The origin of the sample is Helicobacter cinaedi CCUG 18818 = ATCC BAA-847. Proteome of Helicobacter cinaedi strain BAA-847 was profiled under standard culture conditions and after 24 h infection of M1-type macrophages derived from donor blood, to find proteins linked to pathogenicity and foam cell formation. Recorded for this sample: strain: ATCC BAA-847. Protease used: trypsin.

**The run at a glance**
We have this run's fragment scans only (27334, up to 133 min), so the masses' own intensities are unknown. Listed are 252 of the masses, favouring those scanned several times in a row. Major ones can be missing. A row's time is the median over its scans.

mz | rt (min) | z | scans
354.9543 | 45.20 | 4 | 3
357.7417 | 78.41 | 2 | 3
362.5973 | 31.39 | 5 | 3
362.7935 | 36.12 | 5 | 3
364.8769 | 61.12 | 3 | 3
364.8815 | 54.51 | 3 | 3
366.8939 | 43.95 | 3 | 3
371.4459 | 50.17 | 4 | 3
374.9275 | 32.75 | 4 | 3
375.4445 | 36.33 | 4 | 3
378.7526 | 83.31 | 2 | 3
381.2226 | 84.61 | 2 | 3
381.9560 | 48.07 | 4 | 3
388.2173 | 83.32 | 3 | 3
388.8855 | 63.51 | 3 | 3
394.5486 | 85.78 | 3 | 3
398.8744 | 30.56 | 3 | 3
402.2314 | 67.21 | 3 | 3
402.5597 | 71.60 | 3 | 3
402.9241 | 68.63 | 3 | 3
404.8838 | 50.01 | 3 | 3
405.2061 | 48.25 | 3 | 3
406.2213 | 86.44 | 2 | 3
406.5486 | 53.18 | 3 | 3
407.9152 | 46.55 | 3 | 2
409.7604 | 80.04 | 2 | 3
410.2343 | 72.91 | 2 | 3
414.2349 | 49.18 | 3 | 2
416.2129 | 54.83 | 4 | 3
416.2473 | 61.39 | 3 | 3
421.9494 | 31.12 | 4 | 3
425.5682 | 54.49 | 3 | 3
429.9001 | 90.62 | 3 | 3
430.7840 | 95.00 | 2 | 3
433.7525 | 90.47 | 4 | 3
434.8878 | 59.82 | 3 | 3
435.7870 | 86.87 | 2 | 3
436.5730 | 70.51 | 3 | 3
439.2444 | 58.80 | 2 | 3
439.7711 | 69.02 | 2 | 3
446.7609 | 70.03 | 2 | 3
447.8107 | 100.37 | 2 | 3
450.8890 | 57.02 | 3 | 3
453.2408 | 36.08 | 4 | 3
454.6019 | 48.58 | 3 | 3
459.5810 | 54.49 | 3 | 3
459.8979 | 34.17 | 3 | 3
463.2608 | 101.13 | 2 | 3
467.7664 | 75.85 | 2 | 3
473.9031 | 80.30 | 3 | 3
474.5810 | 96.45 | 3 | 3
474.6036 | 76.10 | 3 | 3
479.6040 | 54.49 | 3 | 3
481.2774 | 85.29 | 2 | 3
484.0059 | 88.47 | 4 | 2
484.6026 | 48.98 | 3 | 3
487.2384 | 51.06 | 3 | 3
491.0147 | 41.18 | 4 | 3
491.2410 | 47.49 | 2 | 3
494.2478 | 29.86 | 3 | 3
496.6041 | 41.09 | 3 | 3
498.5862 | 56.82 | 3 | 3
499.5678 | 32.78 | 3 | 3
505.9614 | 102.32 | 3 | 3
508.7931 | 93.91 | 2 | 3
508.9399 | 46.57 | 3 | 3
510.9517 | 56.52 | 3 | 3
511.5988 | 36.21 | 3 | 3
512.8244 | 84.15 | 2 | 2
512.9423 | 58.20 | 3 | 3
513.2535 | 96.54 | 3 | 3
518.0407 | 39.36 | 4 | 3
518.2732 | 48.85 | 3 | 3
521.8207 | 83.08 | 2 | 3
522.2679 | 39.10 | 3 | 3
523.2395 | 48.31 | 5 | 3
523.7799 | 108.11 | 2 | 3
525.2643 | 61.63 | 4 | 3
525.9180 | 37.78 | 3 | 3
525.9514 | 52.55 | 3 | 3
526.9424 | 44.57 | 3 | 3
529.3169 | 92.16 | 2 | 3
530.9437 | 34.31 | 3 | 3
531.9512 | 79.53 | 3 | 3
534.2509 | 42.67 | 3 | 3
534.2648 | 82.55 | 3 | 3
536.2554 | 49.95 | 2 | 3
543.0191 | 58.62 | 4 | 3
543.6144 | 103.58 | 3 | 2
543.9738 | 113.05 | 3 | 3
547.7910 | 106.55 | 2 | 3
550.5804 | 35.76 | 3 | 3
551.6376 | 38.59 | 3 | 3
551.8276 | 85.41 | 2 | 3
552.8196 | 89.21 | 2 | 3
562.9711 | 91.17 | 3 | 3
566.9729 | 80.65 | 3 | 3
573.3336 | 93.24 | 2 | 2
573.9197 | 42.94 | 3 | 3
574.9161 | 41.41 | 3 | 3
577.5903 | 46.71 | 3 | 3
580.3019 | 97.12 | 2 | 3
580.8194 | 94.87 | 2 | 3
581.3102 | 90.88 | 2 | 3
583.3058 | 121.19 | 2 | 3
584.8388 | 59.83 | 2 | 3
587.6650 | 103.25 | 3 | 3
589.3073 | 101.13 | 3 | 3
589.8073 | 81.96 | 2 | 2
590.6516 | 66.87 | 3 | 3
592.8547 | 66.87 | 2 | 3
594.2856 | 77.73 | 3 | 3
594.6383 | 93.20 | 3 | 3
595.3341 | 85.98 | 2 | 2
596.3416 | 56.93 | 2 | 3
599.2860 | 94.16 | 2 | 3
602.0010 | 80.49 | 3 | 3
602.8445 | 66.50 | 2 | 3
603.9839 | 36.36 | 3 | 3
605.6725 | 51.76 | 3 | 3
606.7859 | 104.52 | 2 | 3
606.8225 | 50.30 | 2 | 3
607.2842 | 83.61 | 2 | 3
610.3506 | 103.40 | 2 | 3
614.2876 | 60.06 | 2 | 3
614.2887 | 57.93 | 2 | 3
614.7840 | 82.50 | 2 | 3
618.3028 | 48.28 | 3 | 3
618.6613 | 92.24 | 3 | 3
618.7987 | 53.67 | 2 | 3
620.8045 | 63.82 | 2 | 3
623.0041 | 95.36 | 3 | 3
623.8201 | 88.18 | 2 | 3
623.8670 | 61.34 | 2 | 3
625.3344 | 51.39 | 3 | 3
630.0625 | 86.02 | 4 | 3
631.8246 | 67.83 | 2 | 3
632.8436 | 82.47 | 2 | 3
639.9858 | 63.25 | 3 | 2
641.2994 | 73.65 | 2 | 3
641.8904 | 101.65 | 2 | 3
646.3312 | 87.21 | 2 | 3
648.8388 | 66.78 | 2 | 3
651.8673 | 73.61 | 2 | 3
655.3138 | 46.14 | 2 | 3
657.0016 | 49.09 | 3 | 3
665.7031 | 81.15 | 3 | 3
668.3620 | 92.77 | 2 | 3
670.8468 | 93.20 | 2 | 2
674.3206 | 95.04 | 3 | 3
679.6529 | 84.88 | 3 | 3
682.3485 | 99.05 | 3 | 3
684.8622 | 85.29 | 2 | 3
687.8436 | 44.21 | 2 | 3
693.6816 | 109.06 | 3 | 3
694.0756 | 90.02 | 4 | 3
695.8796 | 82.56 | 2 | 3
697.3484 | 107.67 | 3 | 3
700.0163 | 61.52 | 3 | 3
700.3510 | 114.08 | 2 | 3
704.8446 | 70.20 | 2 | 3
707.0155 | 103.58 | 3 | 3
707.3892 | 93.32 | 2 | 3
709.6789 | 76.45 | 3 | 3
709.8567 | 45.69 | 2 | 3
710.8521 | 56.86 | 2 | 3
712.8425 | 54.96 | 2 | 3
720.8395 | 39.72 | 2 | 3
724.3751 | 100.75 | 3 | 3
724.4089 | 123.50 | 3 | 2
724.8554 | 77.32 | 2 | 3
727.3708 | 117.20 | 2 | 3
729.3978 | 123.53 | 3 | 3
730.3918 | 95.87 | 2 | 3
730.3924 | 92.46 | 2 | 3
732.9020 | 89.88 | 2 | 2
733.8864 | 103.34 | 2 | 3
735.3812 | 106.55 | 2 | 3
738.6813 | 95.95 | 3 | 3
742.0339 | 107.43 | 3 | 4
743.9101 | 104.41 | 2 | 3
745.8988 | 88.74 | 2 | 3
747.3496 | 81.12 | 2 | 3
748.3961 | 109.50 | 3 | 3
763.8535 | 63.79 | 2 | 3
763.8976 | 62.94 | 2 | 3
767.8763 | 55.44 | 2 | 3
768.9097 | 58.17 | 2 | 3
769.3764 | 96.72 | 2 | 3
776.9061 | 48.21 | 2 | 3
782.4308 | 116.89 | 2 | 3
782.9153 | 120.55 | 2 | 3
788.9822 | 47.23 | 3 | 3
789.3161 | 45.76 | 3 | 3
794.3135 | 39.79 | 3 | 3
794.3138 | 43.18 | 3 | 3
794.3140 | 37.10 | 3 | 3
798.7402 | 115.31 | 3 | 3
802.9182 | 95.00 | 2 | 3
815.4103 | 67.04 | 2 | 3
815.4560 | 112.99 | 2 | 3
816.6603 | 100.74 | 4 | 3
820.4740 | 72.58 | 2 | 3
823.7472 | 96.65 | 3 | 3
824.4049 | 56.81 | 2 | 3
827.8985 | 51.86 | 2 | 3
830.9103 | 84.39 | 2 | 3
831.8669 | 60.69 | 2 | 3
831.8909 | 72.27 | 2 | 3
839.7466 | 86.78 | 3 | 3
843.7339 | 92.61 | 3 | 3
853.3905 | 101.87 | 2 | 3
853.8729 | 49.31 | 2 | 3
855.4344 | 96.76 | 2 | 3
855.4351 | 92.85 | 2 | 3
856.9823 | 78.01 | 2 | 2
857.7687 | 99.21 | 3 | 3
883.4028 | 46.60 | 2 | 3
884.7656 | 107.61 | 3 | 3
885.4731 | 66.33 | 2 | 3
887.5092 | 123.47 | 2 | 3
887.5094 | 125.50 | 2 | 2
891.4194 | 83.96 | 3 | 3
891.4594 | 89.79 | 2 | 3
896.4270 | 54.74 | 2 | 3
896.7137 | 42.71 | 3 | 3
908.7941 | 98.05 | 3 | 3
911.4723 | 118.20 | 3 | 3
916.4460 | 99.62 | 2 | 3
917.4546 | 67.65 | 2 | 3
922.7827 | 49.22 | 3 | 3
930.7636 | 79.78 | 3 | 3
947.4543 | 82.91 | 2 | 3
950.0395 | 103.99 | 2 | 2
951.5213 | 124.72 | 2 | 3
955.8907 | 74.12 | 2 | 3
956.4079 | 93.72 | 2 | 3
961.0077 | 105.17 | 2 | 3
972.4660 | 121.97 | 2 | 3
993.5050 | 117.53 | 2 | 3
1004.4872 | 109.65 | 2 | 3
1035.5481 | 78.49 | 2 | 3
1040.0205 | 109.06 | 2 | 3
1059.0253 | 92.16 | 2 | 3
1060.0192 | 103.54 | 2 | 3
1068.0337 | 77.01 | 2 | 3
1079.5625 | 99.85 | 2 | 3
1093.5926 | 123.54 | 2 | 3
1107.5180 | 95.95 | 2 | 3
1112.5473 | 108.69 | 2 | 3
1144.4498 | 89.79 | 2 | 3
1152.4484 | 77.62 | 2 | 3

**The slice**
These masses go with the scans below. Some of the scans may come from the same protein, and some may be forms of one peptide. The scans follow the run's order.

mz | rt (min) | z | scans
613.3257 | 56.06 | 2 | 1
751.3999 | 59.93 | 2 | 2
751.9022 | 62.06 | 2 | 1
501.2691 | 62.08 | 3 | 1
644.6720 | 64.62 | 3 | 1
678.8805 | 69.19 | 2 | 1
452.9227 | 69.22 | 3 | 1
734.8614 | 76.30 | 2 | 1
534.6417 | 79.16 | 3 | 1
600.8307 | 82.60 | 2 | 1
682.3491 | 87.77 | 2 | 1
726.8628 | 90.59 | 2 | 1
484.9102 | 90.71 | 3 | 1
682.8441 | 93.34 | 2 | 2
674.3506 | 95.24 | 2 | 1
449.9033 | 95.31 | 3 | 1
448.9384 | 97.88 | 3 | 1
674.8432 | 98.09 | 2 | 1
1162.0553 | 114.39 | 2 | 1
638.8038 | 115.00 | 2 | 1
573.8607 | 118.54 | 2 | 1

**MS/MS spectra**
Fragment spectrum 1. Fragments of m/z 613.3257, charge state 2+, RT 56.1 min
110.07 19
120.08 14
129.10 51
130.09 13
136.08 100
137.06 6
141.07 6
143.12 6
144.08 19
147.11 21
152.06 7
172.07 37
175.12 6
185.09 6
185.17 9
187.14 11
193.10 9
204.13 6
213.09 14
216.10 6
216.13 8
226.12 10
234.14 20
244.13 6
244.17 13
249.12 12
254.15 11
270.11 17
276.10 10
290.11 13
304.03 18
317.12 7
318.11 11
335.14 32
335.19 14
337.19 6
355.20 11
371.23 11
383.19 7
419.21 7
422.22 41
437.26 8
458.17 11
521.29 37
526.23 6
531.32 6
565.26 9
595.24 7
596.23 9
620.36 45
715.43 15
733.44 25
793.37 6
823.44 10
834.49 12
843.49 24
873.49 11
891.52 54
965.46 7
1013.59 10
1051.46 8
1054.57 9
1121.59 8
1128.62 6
Putative peptide: NGYGTIVVSTSK (99%)
Annotation: {"147.11": "y1", "234.14": "y2", "335.19": "y3", "422.22": "y4", "521.29": "y5", "620.36": "y6", "733.44": "y7", "834.49": "y8", "891.52": "y9", "1054.57": "y10", "172.07": "b2", "335.14": "b3", "129.10": "y1-H2O", "130.09": "y1-NH3", "216.13": "y2-H2O", "715.43": "y7-H2O", "437.26": "y9-H2O²⁺", "317.12": "b3-H2O", "318.11": "b3-NH3", "144.08": "a2", "371.23": "internal GTIV", "136.08": "immonium Y"}

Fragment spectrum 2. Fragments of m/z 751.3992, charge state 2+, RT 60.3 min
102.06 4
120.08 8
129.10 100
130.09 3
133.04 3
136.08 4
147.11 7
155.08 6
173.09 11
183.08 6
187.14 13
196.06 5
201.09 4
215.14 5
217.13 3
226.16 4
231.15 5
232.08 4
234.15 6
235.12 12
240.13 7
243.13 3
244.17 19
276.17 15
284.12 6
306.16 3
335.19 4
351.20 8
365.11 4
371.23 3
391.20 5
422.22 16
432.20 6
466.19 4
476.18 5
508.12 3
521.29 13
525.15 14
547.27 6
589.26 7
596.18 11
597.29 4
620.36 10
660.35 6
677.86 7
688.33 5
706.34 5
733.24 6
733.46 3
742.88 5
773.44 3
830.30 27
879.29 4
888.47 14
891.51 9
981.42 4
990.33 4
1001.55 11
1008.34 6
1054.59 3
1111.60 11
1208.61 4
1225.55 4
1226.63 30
Compared with scan 1, the neutral mass is about 276.15 Da heavier. Recurring here: that scan's y1, y2, y3, y4, y5, y6 and y9.
Putative peptide: FKN[Deamidated]GYGTIVVSTSK (99%)
Annotation: {"147.11": "y1", "234.15": "y2", "335.19": "y3", "422.22": "y4", "521.29": "y5", "620.36": "y6", "891.51": "y9", "1111.60": "y11", "1226.63": "y12", "677.86": "y13²⁺", "276.17": "b2", "391.20": "b3", "129.10": "y1-H2O", "130.09": "y1-NH3", "1208.61": "y12-H2O", "742.88": "p-NH3²⁺", "371.23": "internal GTIV", "120.08": "immonium F", "136.08": "immonium Y"}

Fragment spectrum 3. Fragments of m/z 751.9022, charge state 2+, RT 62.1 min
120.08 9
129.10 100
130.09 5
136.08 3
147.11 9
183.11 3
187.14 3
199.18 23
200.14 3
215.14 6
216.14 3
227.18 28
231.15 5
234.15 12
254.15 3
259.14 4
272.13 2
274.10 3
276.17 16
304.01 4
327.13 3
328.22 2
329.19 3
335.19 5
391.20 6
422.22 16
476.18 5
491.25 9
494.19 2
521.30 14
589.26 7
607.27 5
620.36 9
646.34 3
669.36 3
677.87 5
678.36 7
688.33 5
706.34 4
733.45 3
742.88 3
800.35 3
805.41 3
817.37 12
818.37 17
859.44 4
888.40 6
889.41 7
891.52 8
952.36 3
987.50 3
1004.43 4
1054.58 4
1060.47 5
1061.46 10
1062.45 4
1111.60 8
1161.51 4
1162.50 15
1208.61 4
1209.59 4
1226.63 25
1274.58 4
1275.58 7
Putative peptide: FKN[Deamidated]GYGTIVVSTSK selected as M+1 (90%)
Annotation: {"147.11": "y1", "234.15": "y2", "335.19": "y3", "422.22": "y4", "521.30": "y5", "620.36": "y6", "733.45": "y7", "891.52": "y9", "1054.58": "y10", "1111.60": "y11", "1226.63": "y12", "677.87": "y13²⁺", "276.17": "b2", "391.20": "b3", "129.10": "y1-H2O", "130.09": "y1-NH3", "216.14": "y2-H2O", "1208.61": "y12-H2O", "1209.59": "y12-NH3", "669.36": "y13-NH3²⁺", "259.14": "b2-NH3", "742.88": "p-NH3²⁺", "120.08": "immonium F", "136.08": "immonium Y", "678.36": "y13²⁺ 13C"}

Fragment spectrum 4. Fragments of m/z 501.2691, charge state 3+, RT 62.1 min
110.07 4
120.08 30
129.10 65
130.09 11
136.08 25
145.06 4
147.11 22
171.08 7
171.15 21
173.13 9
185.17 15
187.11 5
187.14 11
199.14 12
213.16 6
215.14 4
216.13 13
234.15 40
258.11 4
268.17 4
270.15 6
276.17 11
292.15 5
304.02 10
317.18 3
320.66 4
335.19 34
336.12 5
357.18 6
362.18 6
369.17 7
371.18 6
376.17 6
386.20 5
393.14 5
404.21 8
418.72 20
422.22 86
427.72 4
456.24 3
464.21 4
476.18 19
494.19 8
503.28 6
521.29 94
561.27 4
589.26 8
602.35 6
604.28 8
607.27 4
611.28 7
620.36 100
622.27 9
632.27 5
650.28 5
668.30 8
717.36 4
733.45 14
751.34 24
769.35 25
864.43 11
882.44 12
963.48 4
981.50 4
Same neutral mass as scan 2, at another charge, but 2 min later. Shared peaks include that scan's b2, y1, y2, y3, y4, y5 and y6.
Putative peptide: FKN[Deamidated]GYGTIVVSTSK (95%)
Annotation: {"147.11": "y1", "234.15": "y2", "335.19": "y3", "422.22": "y4", "521.29": "y5", "620.36": "y6", "733.45": "y7", "276.17": "b2", "611.28": "b5", "668.30": "b6", "769.35": "b7", "882.44": "b8", "981.50": "b9", "129.10": "y1-H2O", "130.09": "y1-NH3", "216.13": "y2-H2O", "317.18": "y3-H2O", "404.21": "y4-H2O", "503.28": "y5-H2O", "602.35": "y6-H2O", "751.34": "b7-H2O", "376.17": "b7-H2O²⁺", "864.43": "b8-H2O", "171.15": "internal VV-CO", "185.17": "internal IV-CO", "187.11": "internal VS", "187.14": "internal TI-CO", "199.14": "internal VV", "213.16": "internal IV", "215.14": "internal TI", "336.12": "internal N[Deamidated]GY", "393.14": "internal N[Deamidated]GYG", "120.08": "immonium F", "136.08": "immonium Y"}

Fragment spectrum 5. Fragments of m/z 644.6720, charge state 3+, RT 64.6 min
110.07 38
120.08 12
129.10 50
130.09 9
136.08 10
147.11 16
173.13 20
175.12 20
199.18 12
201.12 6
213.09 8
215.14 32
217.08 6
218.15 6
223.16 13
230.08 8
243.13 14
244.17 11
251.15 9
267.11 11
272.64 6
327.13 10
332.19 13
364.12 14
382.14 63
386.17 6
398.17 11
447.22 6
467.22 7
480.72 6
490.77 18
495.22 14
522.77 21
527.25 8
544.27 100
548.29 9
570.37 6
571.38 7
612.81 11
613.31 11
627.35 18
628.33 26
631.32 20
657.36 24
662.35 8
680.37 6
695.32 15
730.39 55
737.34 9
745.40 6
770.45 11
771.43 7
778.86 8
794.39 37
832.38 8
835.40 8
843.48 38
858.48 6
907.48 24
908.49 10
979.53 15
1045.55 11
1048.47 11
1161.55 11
Putative peptide: LEEDTKTSSGIIIPDNAK selected as M+1 (90%)
Annotation: {"147.11": "y1", "218.15": "y2", "332.19": "y3", "447.22": "y4", "544.27": "y5", "272.64": "y5²⁺", "657.36": "y6", "243.13": "b2", "1048.47": "b10", "1161.55": "b11", "129.10": "y1-H2O", "130.09": "y1-NH3", "201.12": "y2-NH3", "527.25": "y5-NH3", "215.14": "a2", "327.13": "internal PDN", "398.17": "internal PDNA"}

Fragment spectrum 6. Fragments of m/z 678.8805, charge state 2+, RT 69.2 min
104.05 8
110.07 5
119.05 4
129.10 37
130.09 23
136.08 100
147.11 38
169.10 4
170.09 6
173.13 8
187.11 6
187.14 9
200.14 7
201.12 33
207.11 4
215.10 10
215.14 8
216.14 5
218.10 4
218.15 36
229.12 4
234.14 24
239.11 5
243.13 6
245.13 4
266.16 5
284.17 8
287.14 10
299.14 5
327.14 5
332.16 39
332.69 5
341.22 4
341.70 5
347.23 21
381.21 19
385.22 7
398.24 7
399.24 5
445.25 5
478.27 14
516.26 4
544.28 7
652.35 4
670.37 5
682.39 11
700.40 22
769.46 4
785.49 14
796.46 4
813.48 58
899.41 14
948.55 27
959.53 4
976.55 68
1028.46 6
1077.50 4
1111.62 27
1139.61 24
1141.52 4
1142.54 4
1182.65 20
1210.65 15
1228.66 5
Putative peptide: RLEVTTLYYAK (99%)
Annotation: {"147.11": "y1", "218.15": "y2", "381.21": "y3", "544.28": "y4", "399.24": "b3", "700.40": "b6", "813.48": "b7", "976.55": "b8", "1139.61": "b9", "1210.65": "b10", "129.10": "y1-H2O", "130.09": "y1-NH3", "200.14": "y2-H2O", "201.12": "y2-NH3", "682.39": "b6-H2O", "341.70": "b6-H2O²⁺", "796.46": "b7-NH3", "398.24": "b7-H2O²⁺", "959.53": "b8-NH3", "785.49": "a7", "948.55": "a8", "1111.62": "a9", "1182.65": "a10", "670.37": "p-NH3²⁺", "187.14": "internal TL-CO", "215.14": "internal TL", "229.12": "internal EV", "243.13": "internal LE", "299.14": "internal YY-CO", "327.14": "internal YY", "136.08": "immonium Y"}

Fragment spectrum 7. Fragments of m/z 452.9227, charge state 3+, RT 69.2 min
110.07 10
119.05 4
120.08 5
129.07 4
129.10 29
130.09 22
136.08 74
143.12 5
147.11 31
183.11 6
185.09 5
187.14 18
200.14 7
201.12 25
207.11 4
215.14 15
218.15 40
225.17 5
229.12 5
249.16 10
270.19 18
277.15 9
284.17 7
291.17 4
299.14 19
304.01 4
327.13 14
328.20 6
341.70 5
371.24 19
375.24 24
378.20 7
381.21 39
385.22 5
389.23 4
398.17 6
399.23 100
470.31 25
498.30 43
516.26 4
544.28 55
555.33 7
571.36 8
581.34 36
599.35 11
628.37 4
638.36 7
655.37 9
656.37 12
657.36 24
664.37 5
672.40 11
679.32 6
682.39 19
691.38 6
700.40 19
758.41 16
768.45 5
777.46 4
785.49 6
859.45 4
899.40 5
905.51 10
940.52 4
The same neutral mass as scan 6, at another charge and at about the same time. Shared peaks include that scan's b3, b6, y1, y2, y3 and y4.
Putative peptide: RLEVTTLYYAK (99%)
Annotation: {"147.11": "y1", "218.15": "y2", "381.21": "y3", "544.28": "y4", "657.36": "y5", "758.41": "y6", "859.45": "y7", "270.19": "b2", "399.23": "b3", "498.30": "b4", "599.35": "b5", "700.40": "b6", "129.10": "y1-H2O", "130.09": "y1-NH3", "200.14": "y2-H2O", "201.12": "y2-NH3", "581.34": "b5-H2O", "291.17": "b5-H2O²⁺", "682.39": "b6-H2O", "341.70": "b6-H2O²⁺", "371.24": "a3", "470.31": "a4", "571.36": "a5", "672.40": "a6", "187.14": "internal TL-CO", "215.14": "internal TL", "229.12": "internal EV", "249.16": "internal LY-CO", "277.15": "internal LY", "299.14": "internal YY-CO", "327.13": "internal YY", "378.20": "internal TLY", "398.17": "internal YYA", "136.08": "immonium Y"}

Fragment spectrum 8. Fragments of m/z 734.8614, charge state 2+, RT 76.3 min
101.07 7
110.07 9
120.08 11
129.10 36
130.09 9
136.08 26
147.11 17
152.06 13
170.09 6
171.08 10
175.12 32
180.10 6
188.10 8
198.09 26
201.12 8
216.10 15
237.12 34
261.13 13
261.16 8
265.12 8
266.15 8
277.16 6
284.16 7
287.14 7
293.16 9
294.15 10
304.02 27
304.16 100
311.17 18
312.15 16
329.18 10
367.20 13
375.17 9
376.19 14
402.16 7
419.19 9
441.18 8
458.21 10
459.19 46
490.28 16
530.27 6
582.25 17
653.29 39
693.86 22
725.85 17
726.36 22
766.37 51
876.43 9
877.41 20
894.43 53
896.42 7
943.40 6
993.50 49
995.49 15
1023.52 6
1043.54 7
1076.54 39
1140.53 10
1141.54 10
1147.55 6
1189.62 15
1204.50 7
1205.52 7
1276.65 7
Putative peptide: QSIM[Oxidation]VQLAYDER (99%)
Annotation: {"175.12": "y1", "304.16": "y2", "419.19": "y3", "582.25": "y4", "653.29": "y5", "766.37": "y6", "894.43": "y7", "993.50": "y8", "1140.53": "y9", "216.10": "b2", "329.18": "b3", "287.14": "y2-NH3", "402.16": "y3-NH3", "876.43": "y7-H2O", "877.41": "y7-NH3", "1076.54": "y9-CH4SO", "1189.62": "y10-CH4SO", "1276.65": "y11-CH4SO", "198.09": "b2-H2O", "311.17": "b3-H2O", "312.15": "b3-NH3", "458.21": "b4-H2O", "459.19": "b4-NH3", "1147.55": "b10-H2O", "101.07": "a1", "188.10": "a2", "725.85": "p-H2O²⁺", "201.12": "internal SI", "261.13": "internal IM[Oxidation]", "375.17": "internal M[Oxidation]VQ", "136.08": "immonium Y", "1141.54": "y9 13C"}

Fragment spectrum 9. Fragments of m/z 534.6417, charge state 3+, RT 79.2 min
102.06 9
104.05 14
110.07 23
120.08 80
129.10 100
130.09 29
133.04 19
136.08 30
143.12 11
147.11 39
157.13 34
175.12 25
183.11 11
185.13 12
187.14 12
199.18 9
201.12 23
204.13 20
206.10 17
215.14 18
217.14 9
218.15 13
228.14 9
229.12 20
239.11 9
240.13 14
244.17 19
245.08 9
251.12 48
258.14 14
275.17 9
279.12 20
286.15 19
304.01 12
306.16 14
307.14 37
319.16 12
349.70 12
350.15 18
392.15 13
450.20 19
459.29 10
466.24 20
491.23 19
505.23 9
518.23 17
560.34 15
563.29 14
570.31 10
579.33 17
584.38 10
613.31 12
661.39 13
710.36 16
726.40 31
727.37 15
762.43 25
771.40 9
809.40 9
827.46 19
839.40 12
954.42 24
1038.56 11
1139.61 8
Putative peptide: no confident match

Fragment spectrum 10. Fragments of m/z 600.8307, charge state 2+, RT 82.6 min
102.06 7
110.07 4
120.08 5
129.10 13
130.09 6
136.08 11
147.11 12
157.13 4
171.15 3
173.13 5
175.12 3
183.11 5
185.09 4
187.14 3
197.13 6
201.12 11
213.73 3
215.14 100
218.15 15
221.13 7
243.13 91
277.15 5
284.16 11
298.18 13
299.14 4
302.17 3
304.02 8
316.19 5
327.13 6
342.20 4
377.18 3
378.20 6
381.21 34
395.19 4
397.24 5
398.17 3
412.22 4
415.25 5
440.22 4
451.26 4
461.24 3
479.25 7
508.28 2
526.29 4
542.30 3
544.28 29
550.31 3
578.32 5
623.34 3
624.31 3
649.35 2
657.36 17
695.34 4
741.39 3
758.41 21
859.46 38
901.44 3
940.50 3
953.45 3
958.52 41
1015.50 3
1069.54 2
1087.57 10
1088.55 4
Relative to scan 7, this peptide measures about 156.10 Da lighter. Shared peaks include scan 7's y1, y2, y3, y4, y5, y6 and y7. Moved by the same mass: scan 7's b3 to 243.13 (b2 here), b4 to 342.20 (b3 here).
Putative peptide: LEVTTLYYAK (99%)
Annotation: {"147.11": "y1", "218.15": "y2", "381.21": "y3", "544.28": "y4", "657.36": "y5", "758.41": "y6", "859.46": "y7", "958.52": "y8", "1087.57": "y9", "243.13": "b2", "342.20": "b3", "129.10": "y1-H2O", "130.09": "y1-NH3", "201.12": "y2-NH3", "526.29": "b5-H2O", "215.14": "a2", "277.15": "internal LY", "284.16": "internal VTT-H2O", "298.18": "internal TTL-H2O", "299.14": "internal YY-CO", "302.17": "internal VTT", "316.19": "internal TTL", "327.13": "internal YY", "378.20": "internal TLY", "398.17": "internal YYA", "415.25": "internal VTTL", "440.22": "internal LYY", "479.25": "internal TTLY", "102.06": "immonium E", "136.08": "immonium Y"}

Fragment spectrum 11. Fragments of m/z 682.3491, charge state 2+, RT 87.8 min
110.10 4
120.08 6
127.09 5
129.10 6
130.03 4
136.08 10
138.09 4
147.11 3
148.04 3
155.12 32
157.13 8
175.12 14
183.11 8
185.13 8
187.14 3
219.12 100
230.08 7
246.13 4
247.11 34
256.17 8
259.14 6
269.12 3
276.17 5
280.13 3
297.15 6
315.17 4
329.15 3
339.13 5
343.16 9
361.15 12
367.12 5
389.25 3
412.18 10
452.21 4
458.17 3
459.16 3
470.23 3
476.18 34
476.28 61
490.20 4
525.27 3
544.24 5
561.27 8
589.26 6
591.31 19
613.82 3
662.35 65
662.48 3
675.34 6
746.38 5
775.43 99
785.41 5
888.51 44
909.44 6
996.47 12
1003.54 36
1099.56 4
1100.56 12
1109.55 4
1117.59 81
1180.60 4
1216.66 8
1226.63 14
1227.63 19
Putative peptide: M[Oxidation]VNDIIADSLTR (99%)
Annotation: {"175.12": "y1", "276.17": "y2", "389.25": "y3", "476.28": "y4", "591.31": "y5", "662.35": "y6", "775.43": "y7", "888.51": "y8", "1003.54": "y9", "1117.59": "y10", "1216.66": "y11", "247.11": "b2", "361.15": "b3", "476.18": "b4", "589.26": "b5", "259.14": "y2-NH3", "1099.56": "y10-H2O", "1100.56": "y10-NH3", "183.11": "b2-CH4SO", "297.15": "b3-CH4SO", "412.18": "b4-CH4SO", "458.17": "b4-H2O", "459.16": "b4-NH3", "525.27": "b5-CH4SO", "219.12": "a2", "561.27": "a5", "157.13": "internal IA-CO", "185.13": "internal IA", "230.08": "internal ND", "329.15": "internal VND", "343.16": "internal NDI"}

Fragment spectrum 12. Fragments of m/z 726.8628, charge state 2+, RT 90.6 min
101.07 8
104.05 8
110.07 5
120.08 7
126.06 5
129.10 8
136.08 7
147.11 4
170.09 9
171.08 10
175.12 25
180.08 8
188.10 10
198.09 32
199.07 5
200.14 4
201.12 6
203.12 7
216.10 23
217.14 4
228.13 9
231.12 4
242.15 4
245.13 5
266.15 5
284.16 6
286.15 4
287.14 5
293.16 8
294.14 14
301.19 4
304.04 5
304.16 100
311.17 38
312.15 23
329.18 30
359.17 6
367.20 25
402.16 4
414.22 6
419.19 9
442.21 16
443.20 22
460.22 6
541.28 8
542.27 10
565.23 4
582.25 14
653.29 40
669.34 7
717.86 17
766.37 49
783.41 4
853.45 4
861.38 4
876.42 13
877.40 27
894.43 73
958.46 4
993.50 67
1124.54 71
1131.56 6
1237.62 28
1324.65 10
Against scan 8, this peptide measures about 16.00 Da lighter. The peaks in common include scan 8's y1, y2, y3, y4, y5, y6, y7 and y8. Moved by the same mass: scan 8's y9 to 1124.54.
Putative peptide: QSIMVQLAYDER (99%)
Annotation: {"175.12": "y1", "304.16": "y2", "419.19": "y3", "582.25": "y4", "653.29": "y5", "766.37": "y6", "894.43": "y7", "993.50": "y8", "1124.54": "y9", "1237.62": "y10", "1324.65": "y11", "216.10": "b2", "329.18": "b3", "460.22": "b4", "286.15": "y2-H2O", "287.14": "y2-NH3", "402.16": "y3-NH3", "565.23": "y4-NH3", "876.42": "y7-H2O", "877.40": "y7-NH3", "198.09": "b2-H2O", "199.07": "b2-NH3", "311.17": "b3-H2O", "312.15": "b3-NH3", "442.21": "b4-H2O", "443.20": "b4-NH3", "541.28": "b5-H2O", "542.27": "b5-NH3", "669.34": "b6-H2O", "783.41": "b7-NH3", "853.45": "b8-H2O", "101.07": "a1", "188.10": "a2", "301.19": "a3", "717.86": "p-H2O²⁺", "200.14": "internal VQ-CO", "201.12": "internal SI", "203.12": "internal MV-CO", "217.14": "internal IM-CO", "228.13": "internal VQ", "231.12": "internal MV", "242.15": "internal QL", "245.13": "internal IM", "359.17": "internal MVQ", "104.05": "immonium M", "136.08": "immonium Y"}

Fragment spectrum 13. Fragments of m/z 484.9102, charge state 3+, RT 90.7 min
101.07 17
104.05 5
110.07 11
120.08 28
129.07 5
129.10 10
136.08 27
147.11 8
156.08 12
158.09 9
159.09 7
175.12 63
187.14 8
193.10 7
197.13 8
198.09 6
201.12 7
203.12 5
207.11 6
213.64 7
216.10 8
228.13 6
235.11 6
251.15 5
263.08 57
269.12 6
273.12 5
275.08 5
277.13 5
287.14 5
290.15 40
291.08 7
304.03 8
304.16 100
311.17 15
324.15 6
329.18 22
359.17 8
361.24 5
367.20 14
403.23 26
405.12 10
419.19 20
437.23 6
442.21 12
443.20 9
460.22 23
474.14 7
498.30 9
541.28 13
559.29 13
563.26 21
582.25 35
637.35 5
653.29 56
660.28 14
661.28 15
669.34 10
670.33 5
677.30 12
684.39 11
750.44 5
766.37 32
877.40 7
The same neutral mass as scan 12, at another charge and at about the same time. The peaks in common include that scan's b3, b4, y1, y2, y3, y4, y5 and y6.
Putative peptide: QSIMVQLAYDER (99%)
Annotation: {"175.12": "y1", "304.16": "y2", "419.19": "y3", "582.25": "y4", "653.29": "y5", "766.37": "y6", "216.10": "b2", "329.18": "b3", "460.22": "b4", "559.29": "b5", "158.09": "y1-NH3", "287.14": "y2-NH3", "877.40": "y7-NH3", "198.09": "b2-H2O", "311.17": "b3-H2O", "442.21": "b4-H2O", "443.20": "b4-NH3", "541.28": "b5-H2O", "669.34": "b6-H2O", "670.33": "b6-NH3", "101.07": "a1", "201.12": "internal SI", "207.11": "internal AY-CO", "228.13": "internal VQ", "235.11": "internal AY", "359.17": "internal MVQ", "104.05": "immonium M", "136.08": "immonium Y"}

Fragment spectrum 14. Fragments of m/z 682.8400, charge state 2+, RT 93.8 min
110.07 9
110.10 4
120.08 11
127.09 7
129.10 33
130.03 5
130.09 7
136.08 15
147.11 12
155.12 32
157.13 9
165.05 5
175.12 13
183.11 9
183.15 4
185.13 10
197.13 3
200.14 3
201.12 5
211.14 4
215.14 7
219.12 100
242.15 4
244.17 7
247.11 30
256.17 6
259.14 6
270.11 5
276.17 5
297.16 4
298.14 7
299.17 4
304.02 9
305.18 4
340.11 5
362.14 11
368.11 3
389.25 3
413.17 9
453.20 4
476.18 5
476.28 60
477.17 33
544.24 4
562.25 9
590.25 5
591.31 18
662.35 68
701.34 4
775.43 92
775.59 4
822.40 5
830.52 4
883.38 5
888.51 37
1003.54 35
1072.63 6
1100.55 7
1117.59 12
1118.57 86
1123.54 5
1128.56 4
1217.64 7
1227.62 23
Compared with scan 11, this peptide measures about 0.98 Da heavier. Shared peaks include that scan's y2, y3, y4, y5, y6, y7, y8 and y9. Moved by the same mass: that scan's b3 to 362.14, b4 to 477.17, b5 to 590.25, y10 to 1118.57, y11 to 1217.64.
Putative peptide: M[Oxidation]VN[Deamidated]DIIADSLTR (99%)
Annotation: {"175.12": "y1", "276.17": "y2", "389.25": "y3", "476.28": "y4", "591.31": "y5", "662.35": "y6", "775.43": "y7", "888.51": "y8", "1003.54": "y9", "1118.57": "y10", "1217.64": "y11", "247.11": "b2", "362.14": "b3", "477.17": "b4", "590.25": "b5", "259.14": "y2-NH3", "183.11": "b2-CH4SO", "298.14": "b3-CH4SO", "413.17": "b4-CH4SO", "219.12": "a2", "562.25": "a5", "157.13": "internal IA-CO", "185.13": "internal IA", "197.13": "internal LT-H2O", "201.12": "internal SL", "215.14": "internal LT"}

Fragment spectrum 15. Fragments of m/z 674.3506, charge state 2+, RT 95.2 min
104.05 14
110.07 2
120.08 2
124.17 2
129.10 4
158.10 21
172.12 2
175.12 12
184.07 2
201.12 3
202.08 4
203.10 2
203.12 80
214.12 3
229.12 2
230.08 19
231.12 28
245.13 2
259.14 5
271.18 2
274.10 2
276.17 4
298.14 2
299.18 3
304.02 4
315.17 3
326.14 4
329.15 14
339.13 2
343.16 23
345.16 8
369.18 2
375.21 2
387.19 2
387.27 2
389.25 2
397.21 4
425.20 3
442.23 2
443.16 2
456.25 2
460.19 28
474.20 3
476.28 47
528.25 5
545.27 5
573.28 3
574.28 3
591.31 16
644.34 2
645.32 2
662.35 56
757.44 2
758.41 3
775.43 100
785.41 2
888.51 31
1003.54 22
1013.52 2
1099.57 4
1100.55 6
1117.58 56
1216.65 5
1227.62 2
Relative to scan 11, this peptide measures about 16.00 Da lighter. The peaks in common include that scan's y4, y5, y6, y7, y8, y9, y10 and y11. Shifted by that mass: scan 11's b2 to 231.12, b3 to 345.16, b4 to 460.19.
Putative peptide: MVNDIIADSLTR (99%)
Annotation: {"175.12": "y1", "276.17": "y2", "389.25": "y3", "476.28": "y4", "591.31": "y5", "662.35": "y6", "775.43": "y7", "888.51": "y8", "1003.54": "y9", "1117.58": "y10", "1216.65": "y11", "231.12": "b2", "345.16": "b3", "460.19": "b4", "259.14": "y2-NH3", "574.28": "y5-NH3", "644.34": "y6-H2O", "645.32": "y6-NH3", "758.41": "y7-NH3", "1099.57": "y10-H2O", "1100.55": "y10-NH3", "443.16": "b4-NH3", "203.12": "a2", "201.12": "internal SL", "202.08": "internal ND-CO", "214.12": "internal VN", "229.12": "internal DI", "230.08": "internal ND", "274.10": "internal ADS", "329.15": "internal VND", "343.16": "internal NDI", "387.19": "internal IADS", "442.23": "internal VNDI", "456.25": "internal NDII", "104.05": "immonium M"}

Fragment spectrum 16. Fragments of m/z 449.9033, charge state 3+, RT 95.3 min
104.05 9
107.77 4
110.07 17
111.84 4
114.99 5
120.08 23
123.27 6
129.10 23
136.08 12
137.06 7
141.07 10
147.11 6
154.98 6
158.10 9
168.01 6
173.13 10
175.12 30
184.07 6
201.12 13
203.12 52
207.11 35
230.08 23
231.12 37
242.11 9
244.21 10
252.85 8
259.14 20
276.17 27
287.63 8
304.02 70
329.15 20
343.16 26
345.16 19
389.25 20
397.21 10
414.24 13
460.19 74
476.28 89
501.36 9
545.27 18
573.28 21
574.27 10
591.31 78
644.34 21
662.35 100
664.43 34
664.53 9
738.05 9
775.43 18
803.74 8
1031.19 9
The same neutral mass as scan 15, at another charge and at about the same time. The peaks in common include scan 15's b4, y1, y2, y3, y4, y5, y6 and y7.
Putative peptide: MVNDIIADSLTR (99%)
Annotation: {"175.12": "y1", "276.17": "y2", "389.25": "y3", "476.28": "y4", "591.31": "y5", "662.35": "y6", "775.43": "y7", "231.12": "b2", "345.16": "b3", "460.19": "b4", "259.14": "y2-NH3", "644.34": "y6-H2O", "203.12": "a2", "173.13": "internal SL-CO", "201.12": "internal SL", "230.08": "internal ND", "329.15": "internal VND", "343.16": "internal NDI", "104.05": "immonium M"}

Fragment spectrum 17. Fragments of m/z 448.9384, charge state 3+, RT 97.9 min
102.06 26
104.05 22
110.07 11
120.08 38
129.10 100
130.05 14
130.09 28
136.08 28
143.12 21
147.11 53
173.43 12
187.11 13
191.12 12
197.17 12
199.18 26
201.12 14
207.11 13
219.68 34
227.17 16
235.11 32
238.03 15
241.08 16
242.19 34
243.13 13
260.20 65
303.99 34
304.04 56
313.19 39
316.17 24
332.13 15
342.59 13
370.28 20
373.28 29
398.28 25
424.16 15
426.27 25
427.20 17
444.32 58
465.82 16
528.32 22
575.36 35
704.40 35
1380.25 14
Putative peptide: LKGVLEEMALIK selected as M+1 (90%)
Annotation: {"147.11": "y1", "260.20": "y2", "373.28": "y3", "444.32": "y4", "575.36": "y5", "704.40": "y6", "242.19": "b2", "398.28": "b4", "129.10": "y1-H2O", "130.09": "y1-NH3", "370.28": "a4", "316.17": "internal MAL", "332.13": "internal EMA", "102.06": "immonium E", "104.05": "immonium M"}

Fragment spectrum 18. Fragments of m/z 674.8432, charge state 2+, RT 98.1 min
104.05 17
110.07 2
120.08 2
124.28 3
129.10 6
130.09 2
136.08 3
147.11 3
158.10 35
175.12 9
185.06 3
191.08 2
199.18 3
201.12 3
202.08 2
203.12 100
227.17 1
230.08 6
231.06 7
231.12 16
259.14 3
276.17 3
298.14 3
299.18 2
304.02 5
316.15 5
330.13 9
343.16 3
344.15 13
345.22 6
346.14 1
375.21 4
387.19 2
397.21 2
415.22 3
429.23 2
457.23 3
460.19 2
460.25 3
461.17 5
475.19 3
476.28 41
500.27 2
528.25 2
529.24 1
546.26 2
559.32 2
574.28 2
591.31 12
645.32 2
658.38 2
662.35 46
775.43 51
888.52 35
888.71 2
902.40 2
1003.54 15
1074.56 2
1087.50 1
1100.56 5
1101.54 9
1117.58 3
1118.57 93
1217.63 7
Against scan 16, this peptide measures about 0.98 Da heavier. Shared peaks include scan 16's b2, y1, y2, y4, y5, y6 and y7. Moved by the same mass: scan 16's b3 to 346.14, b4 to 461.17.
Putative peptide: MVN[Deamidated]DIIADSLTR (99%)
Annotation: {"175.12": "y1", "276.17": "y2", "476.28": "y4", "591.31": "y5", "662.35": "y6", "775.43": "y7", "888.52": "y8", "1003.54": "y9", "1118.57": "y10", "1217.63": "y11", "231.12": "b2", "346.14": "b3", "461.17": "b4", "259.14": "y2-NH3", "645.32": "y6-NH3", "1100.56": "y10-H2O", "1101.54": "y10-NH3", "203.12": "a2", "199.18": "internal II-CO", "201.12": "internal SL", "227.17": "internal II", "231.06": "internal N[Deamidated]D", "298.14": "internal DSL-H2O", "316.15": "internal DSL", "330.13": "internal VN[Deamidated]D", "344.15": "internal N[Deamidated]DI", "387.19": "internal IADS", "104.05": "immonium M"}

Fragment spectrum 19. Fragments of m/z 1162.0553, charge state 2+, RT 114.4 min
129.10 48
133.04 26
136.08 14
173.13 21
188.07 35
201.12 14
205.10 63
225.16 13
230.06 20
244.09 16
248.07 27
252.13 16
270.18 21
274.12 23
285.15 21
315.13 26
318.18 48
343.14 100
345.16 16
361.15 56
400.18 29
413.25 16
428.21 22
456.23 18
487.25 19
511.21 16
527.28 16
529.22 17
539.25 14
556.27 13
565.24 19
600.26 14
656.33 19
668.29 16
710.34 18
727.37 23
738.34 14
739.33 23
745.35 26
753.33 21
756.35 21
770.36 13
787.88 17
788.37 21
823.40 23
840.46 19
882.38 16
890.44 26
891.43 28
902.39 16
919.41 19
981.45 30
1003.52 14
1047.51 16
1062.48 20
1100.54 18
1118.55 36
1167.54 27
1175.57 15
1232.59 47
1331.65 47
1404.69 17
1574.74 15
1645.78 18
Putative peptide: GVIGNDEAYKANVGGEALC[Carbamidomethyl]SIW (99%)
Annotation: {"205.10": "y1", "318.18": "y2", "565.24": "y4", "1404.69": "y13", "270.18": "b3", "556.27": "b6", "756.35": "b8", "919.41": "b9", "1047.51": "b10", "1118.55": "b11", "1232.59": "b12", "1331.65": "b13", "1574.74": "b16", "787.88": "b16²⁺", "1645.78": "b17", "823.40": "b17²⁺", "539.25": "b6-NH3", "668.29": "b7-NH3", "738.34": "b8-H2O", "739.33": "b8-NH3", "902.39": "b9-NH3", "1100.54": "b11-H2O", "129.10": "a2", "244.09": "internal GGE", "285.15": "internal IGN", "315.13": "internal GGEA", "343.14": "internal LC[Carbamidomethyl]S-H2O", "345.16": "internal ALC[Carbamidomethyl]", "361.15": "internal LC[Carbamidomethyl]S", "413.25": "internal KANV", "133.04": "immonium C(cam)", "136.08": "immonium Y"}

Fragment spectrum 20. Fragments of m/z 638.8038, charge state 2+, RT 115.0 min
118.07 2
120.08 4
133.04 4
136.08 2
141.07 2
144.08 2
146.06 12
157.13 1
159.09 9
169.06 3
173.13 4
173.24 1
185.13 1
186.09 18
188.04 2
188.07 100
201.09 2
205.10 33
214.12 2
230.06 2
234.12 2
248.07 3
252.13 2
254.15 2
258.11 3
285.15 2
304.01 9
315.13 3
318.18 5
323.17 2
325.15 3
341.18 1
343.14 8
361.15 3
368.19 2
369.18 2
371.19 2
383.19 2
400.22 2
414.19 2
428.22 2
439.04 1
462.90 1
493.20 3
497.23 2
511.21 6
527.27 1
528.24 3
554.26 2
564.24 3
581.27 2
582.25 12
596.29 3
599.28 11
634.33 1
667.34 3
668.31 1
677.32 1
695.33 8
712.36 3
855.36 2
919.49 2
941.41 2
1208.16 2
Relative to scan 19, this peptide measures about 1046.50 Da lighter. Shared peaks include that scan's y1 and y2. Shifted by that mass: scan 19's b12 to 186.09 (b2 here), b13 to 285.15 (b3 here), b16 to 528.24 (b6 here), b17 to 599.28 (b7 here).
Putative peptide: ANVGGEALC[Carbamidomethyl]SIW (98%)
Annotation: {"205.10": "y1", "318.18": "y2", "186.09": "b2", "285.15": "b3", "528.24": "b6", "599.28": "b7", "712.36": "b8", "169.06": "b2-NH3", "325.15": "b4-NH3", "511.21": "b6-NH3", "581.27": "b7-H2O", "582.25": "b7-NH3", "695.33": "b8-NH3", "855.36": "b9-NH3", "941.41": "b10-H2O", "214.12": "internal VGG", "258.11": "internal GEA", "315.13": "internal GGEA", "343.14": "internal LC[Carbamidomethyl]S-H2O", "361.15": "internal LC[Carbamidomethyl]S", "371.19": "internal GEAL", "133.04": "immonium C(cam)", "159.09": "immonium W"}

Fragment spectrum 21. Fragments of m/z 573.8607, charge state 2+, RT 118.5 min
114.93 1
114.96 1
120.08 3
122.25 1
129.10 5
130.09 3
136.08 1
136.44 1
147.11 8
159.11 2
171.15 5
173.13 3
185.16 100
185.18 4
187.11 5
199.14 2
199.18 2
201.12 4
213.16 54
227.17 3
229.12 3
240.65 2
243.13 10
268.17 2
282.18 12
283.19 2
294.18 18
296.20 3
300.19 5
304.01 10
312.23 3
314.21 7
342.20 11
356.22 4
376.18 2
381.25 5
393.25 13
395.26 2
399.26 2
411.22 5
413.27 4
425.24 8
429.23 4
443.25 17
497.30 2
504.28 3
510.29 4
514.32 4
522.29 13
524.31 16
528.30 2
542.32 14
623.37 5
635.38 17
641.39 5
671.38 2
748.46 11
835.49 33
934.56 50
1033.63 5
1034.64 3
Putative peptide: IVVSILEVFK (99%)
Annotation: {"147.11": "y1", "294.18": "y2", "393.25": "y3", "522.29": "y4", "635.38": "y5", "748.46": "y6", "835.49": "y7", "934.56": "y8", "1033.63": "y9", "213.16": "b2", "312.23": "b3", "399.26": "b4", "129.10": "y1-H2O", "130.09": "y1-NH3", "504.28": "y4-H2O", "381.25": "b4-H2O", "185.16": "a2", "159.11": "internal VS-CO", "171.15": "internal VV-CO", "173.13": "internal SI-CO", "187.11": "internal VS", "199.14": "internal VV", "199.18": "internal IL-CO", "201.12": "internal SI", "227.17": "internal IL", "229.12": "internal EV", "243.13": "internal LE", "282.18": "internal VSI-H2O", "296.20": "internal SIL-H2O", "300.19": "internal VSI", "314.21": "internal SIL", "342.20": "internal LEV", "356.22": "internal ILE", "376.18": "internal EVF", "413.27": "internal VSIL", "443.25": "internal SILE", "120.08": "immonium F"}

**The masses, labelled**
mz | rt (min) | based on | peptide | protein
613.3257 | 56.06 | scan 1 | NGYGTIVVSTSK | rpsH
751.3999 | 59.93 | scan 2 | FKN[Deamidated]GYGTIVVSTSK | rpsH
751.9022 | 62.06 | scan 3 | FKN[Deamidated]GYGTIVVSTSK selected as M+1 | rpsH
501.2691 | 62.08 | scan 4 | FKN[Deamidated]GYGTIVVSTSK | rpsH
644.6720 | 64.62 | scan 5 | LEEDTKTSSGIIIPDNAK selected as M+1 | groES
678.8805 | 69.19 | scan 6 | RLEVTTLYYAK | rpsH
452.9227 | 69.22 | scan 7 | RLEVTTLYYAK | rpsH
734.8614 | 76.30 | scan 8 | QSIM[Oxidation]VQLAYDER | rpsH
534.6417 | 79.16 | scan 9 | unknown | -
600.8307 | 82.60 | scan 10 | LEVTTLYYAK | rpsH
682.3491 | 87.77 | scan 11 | M[Oxidation]VNDIIADSLTR | rpsH
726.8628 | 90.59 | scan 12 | QSIMVQLAYDER | rpsH
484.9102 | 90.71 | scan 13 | QSIMVQLAYDER | rpsH
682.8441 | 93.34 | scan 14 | M[Oxidation]VN[Deamidated]DIIADSLTR | rpsH
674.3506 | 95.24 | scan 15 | MVNDIIADSLTR | rpsH
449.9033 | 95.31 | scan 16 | MVNDIIADSLTR | rpsH
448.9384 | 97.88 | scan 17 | LKGVLEEMALIK selected as M+1 | -
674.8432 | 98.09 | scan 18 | MVN[Deamidated]DIIADSLTR | rpsH
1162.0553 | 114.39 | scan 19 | GVIGNDEAYKANVGGEALC[Carbamidomethyl]SIW | rpsH
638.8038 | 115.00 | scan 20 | ANVGGEALC[Carbamidomethyl]SIW | rpsH
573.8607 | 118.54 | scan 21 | IVVSILEVFK | rpsH

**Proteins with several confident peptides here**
- Scans 1, 2, 3, 4, 6, 7, 8, 10, 11, 12, 13, 14, 15, 16, 18, 19, 20 and 21: 9 peptides of Small ribosomal subunit protein uS8 (rpsH, A0AAI8MI02). These scans cover residues 1-12, 20-40, 57-68 and 96-131 of its 131 residues.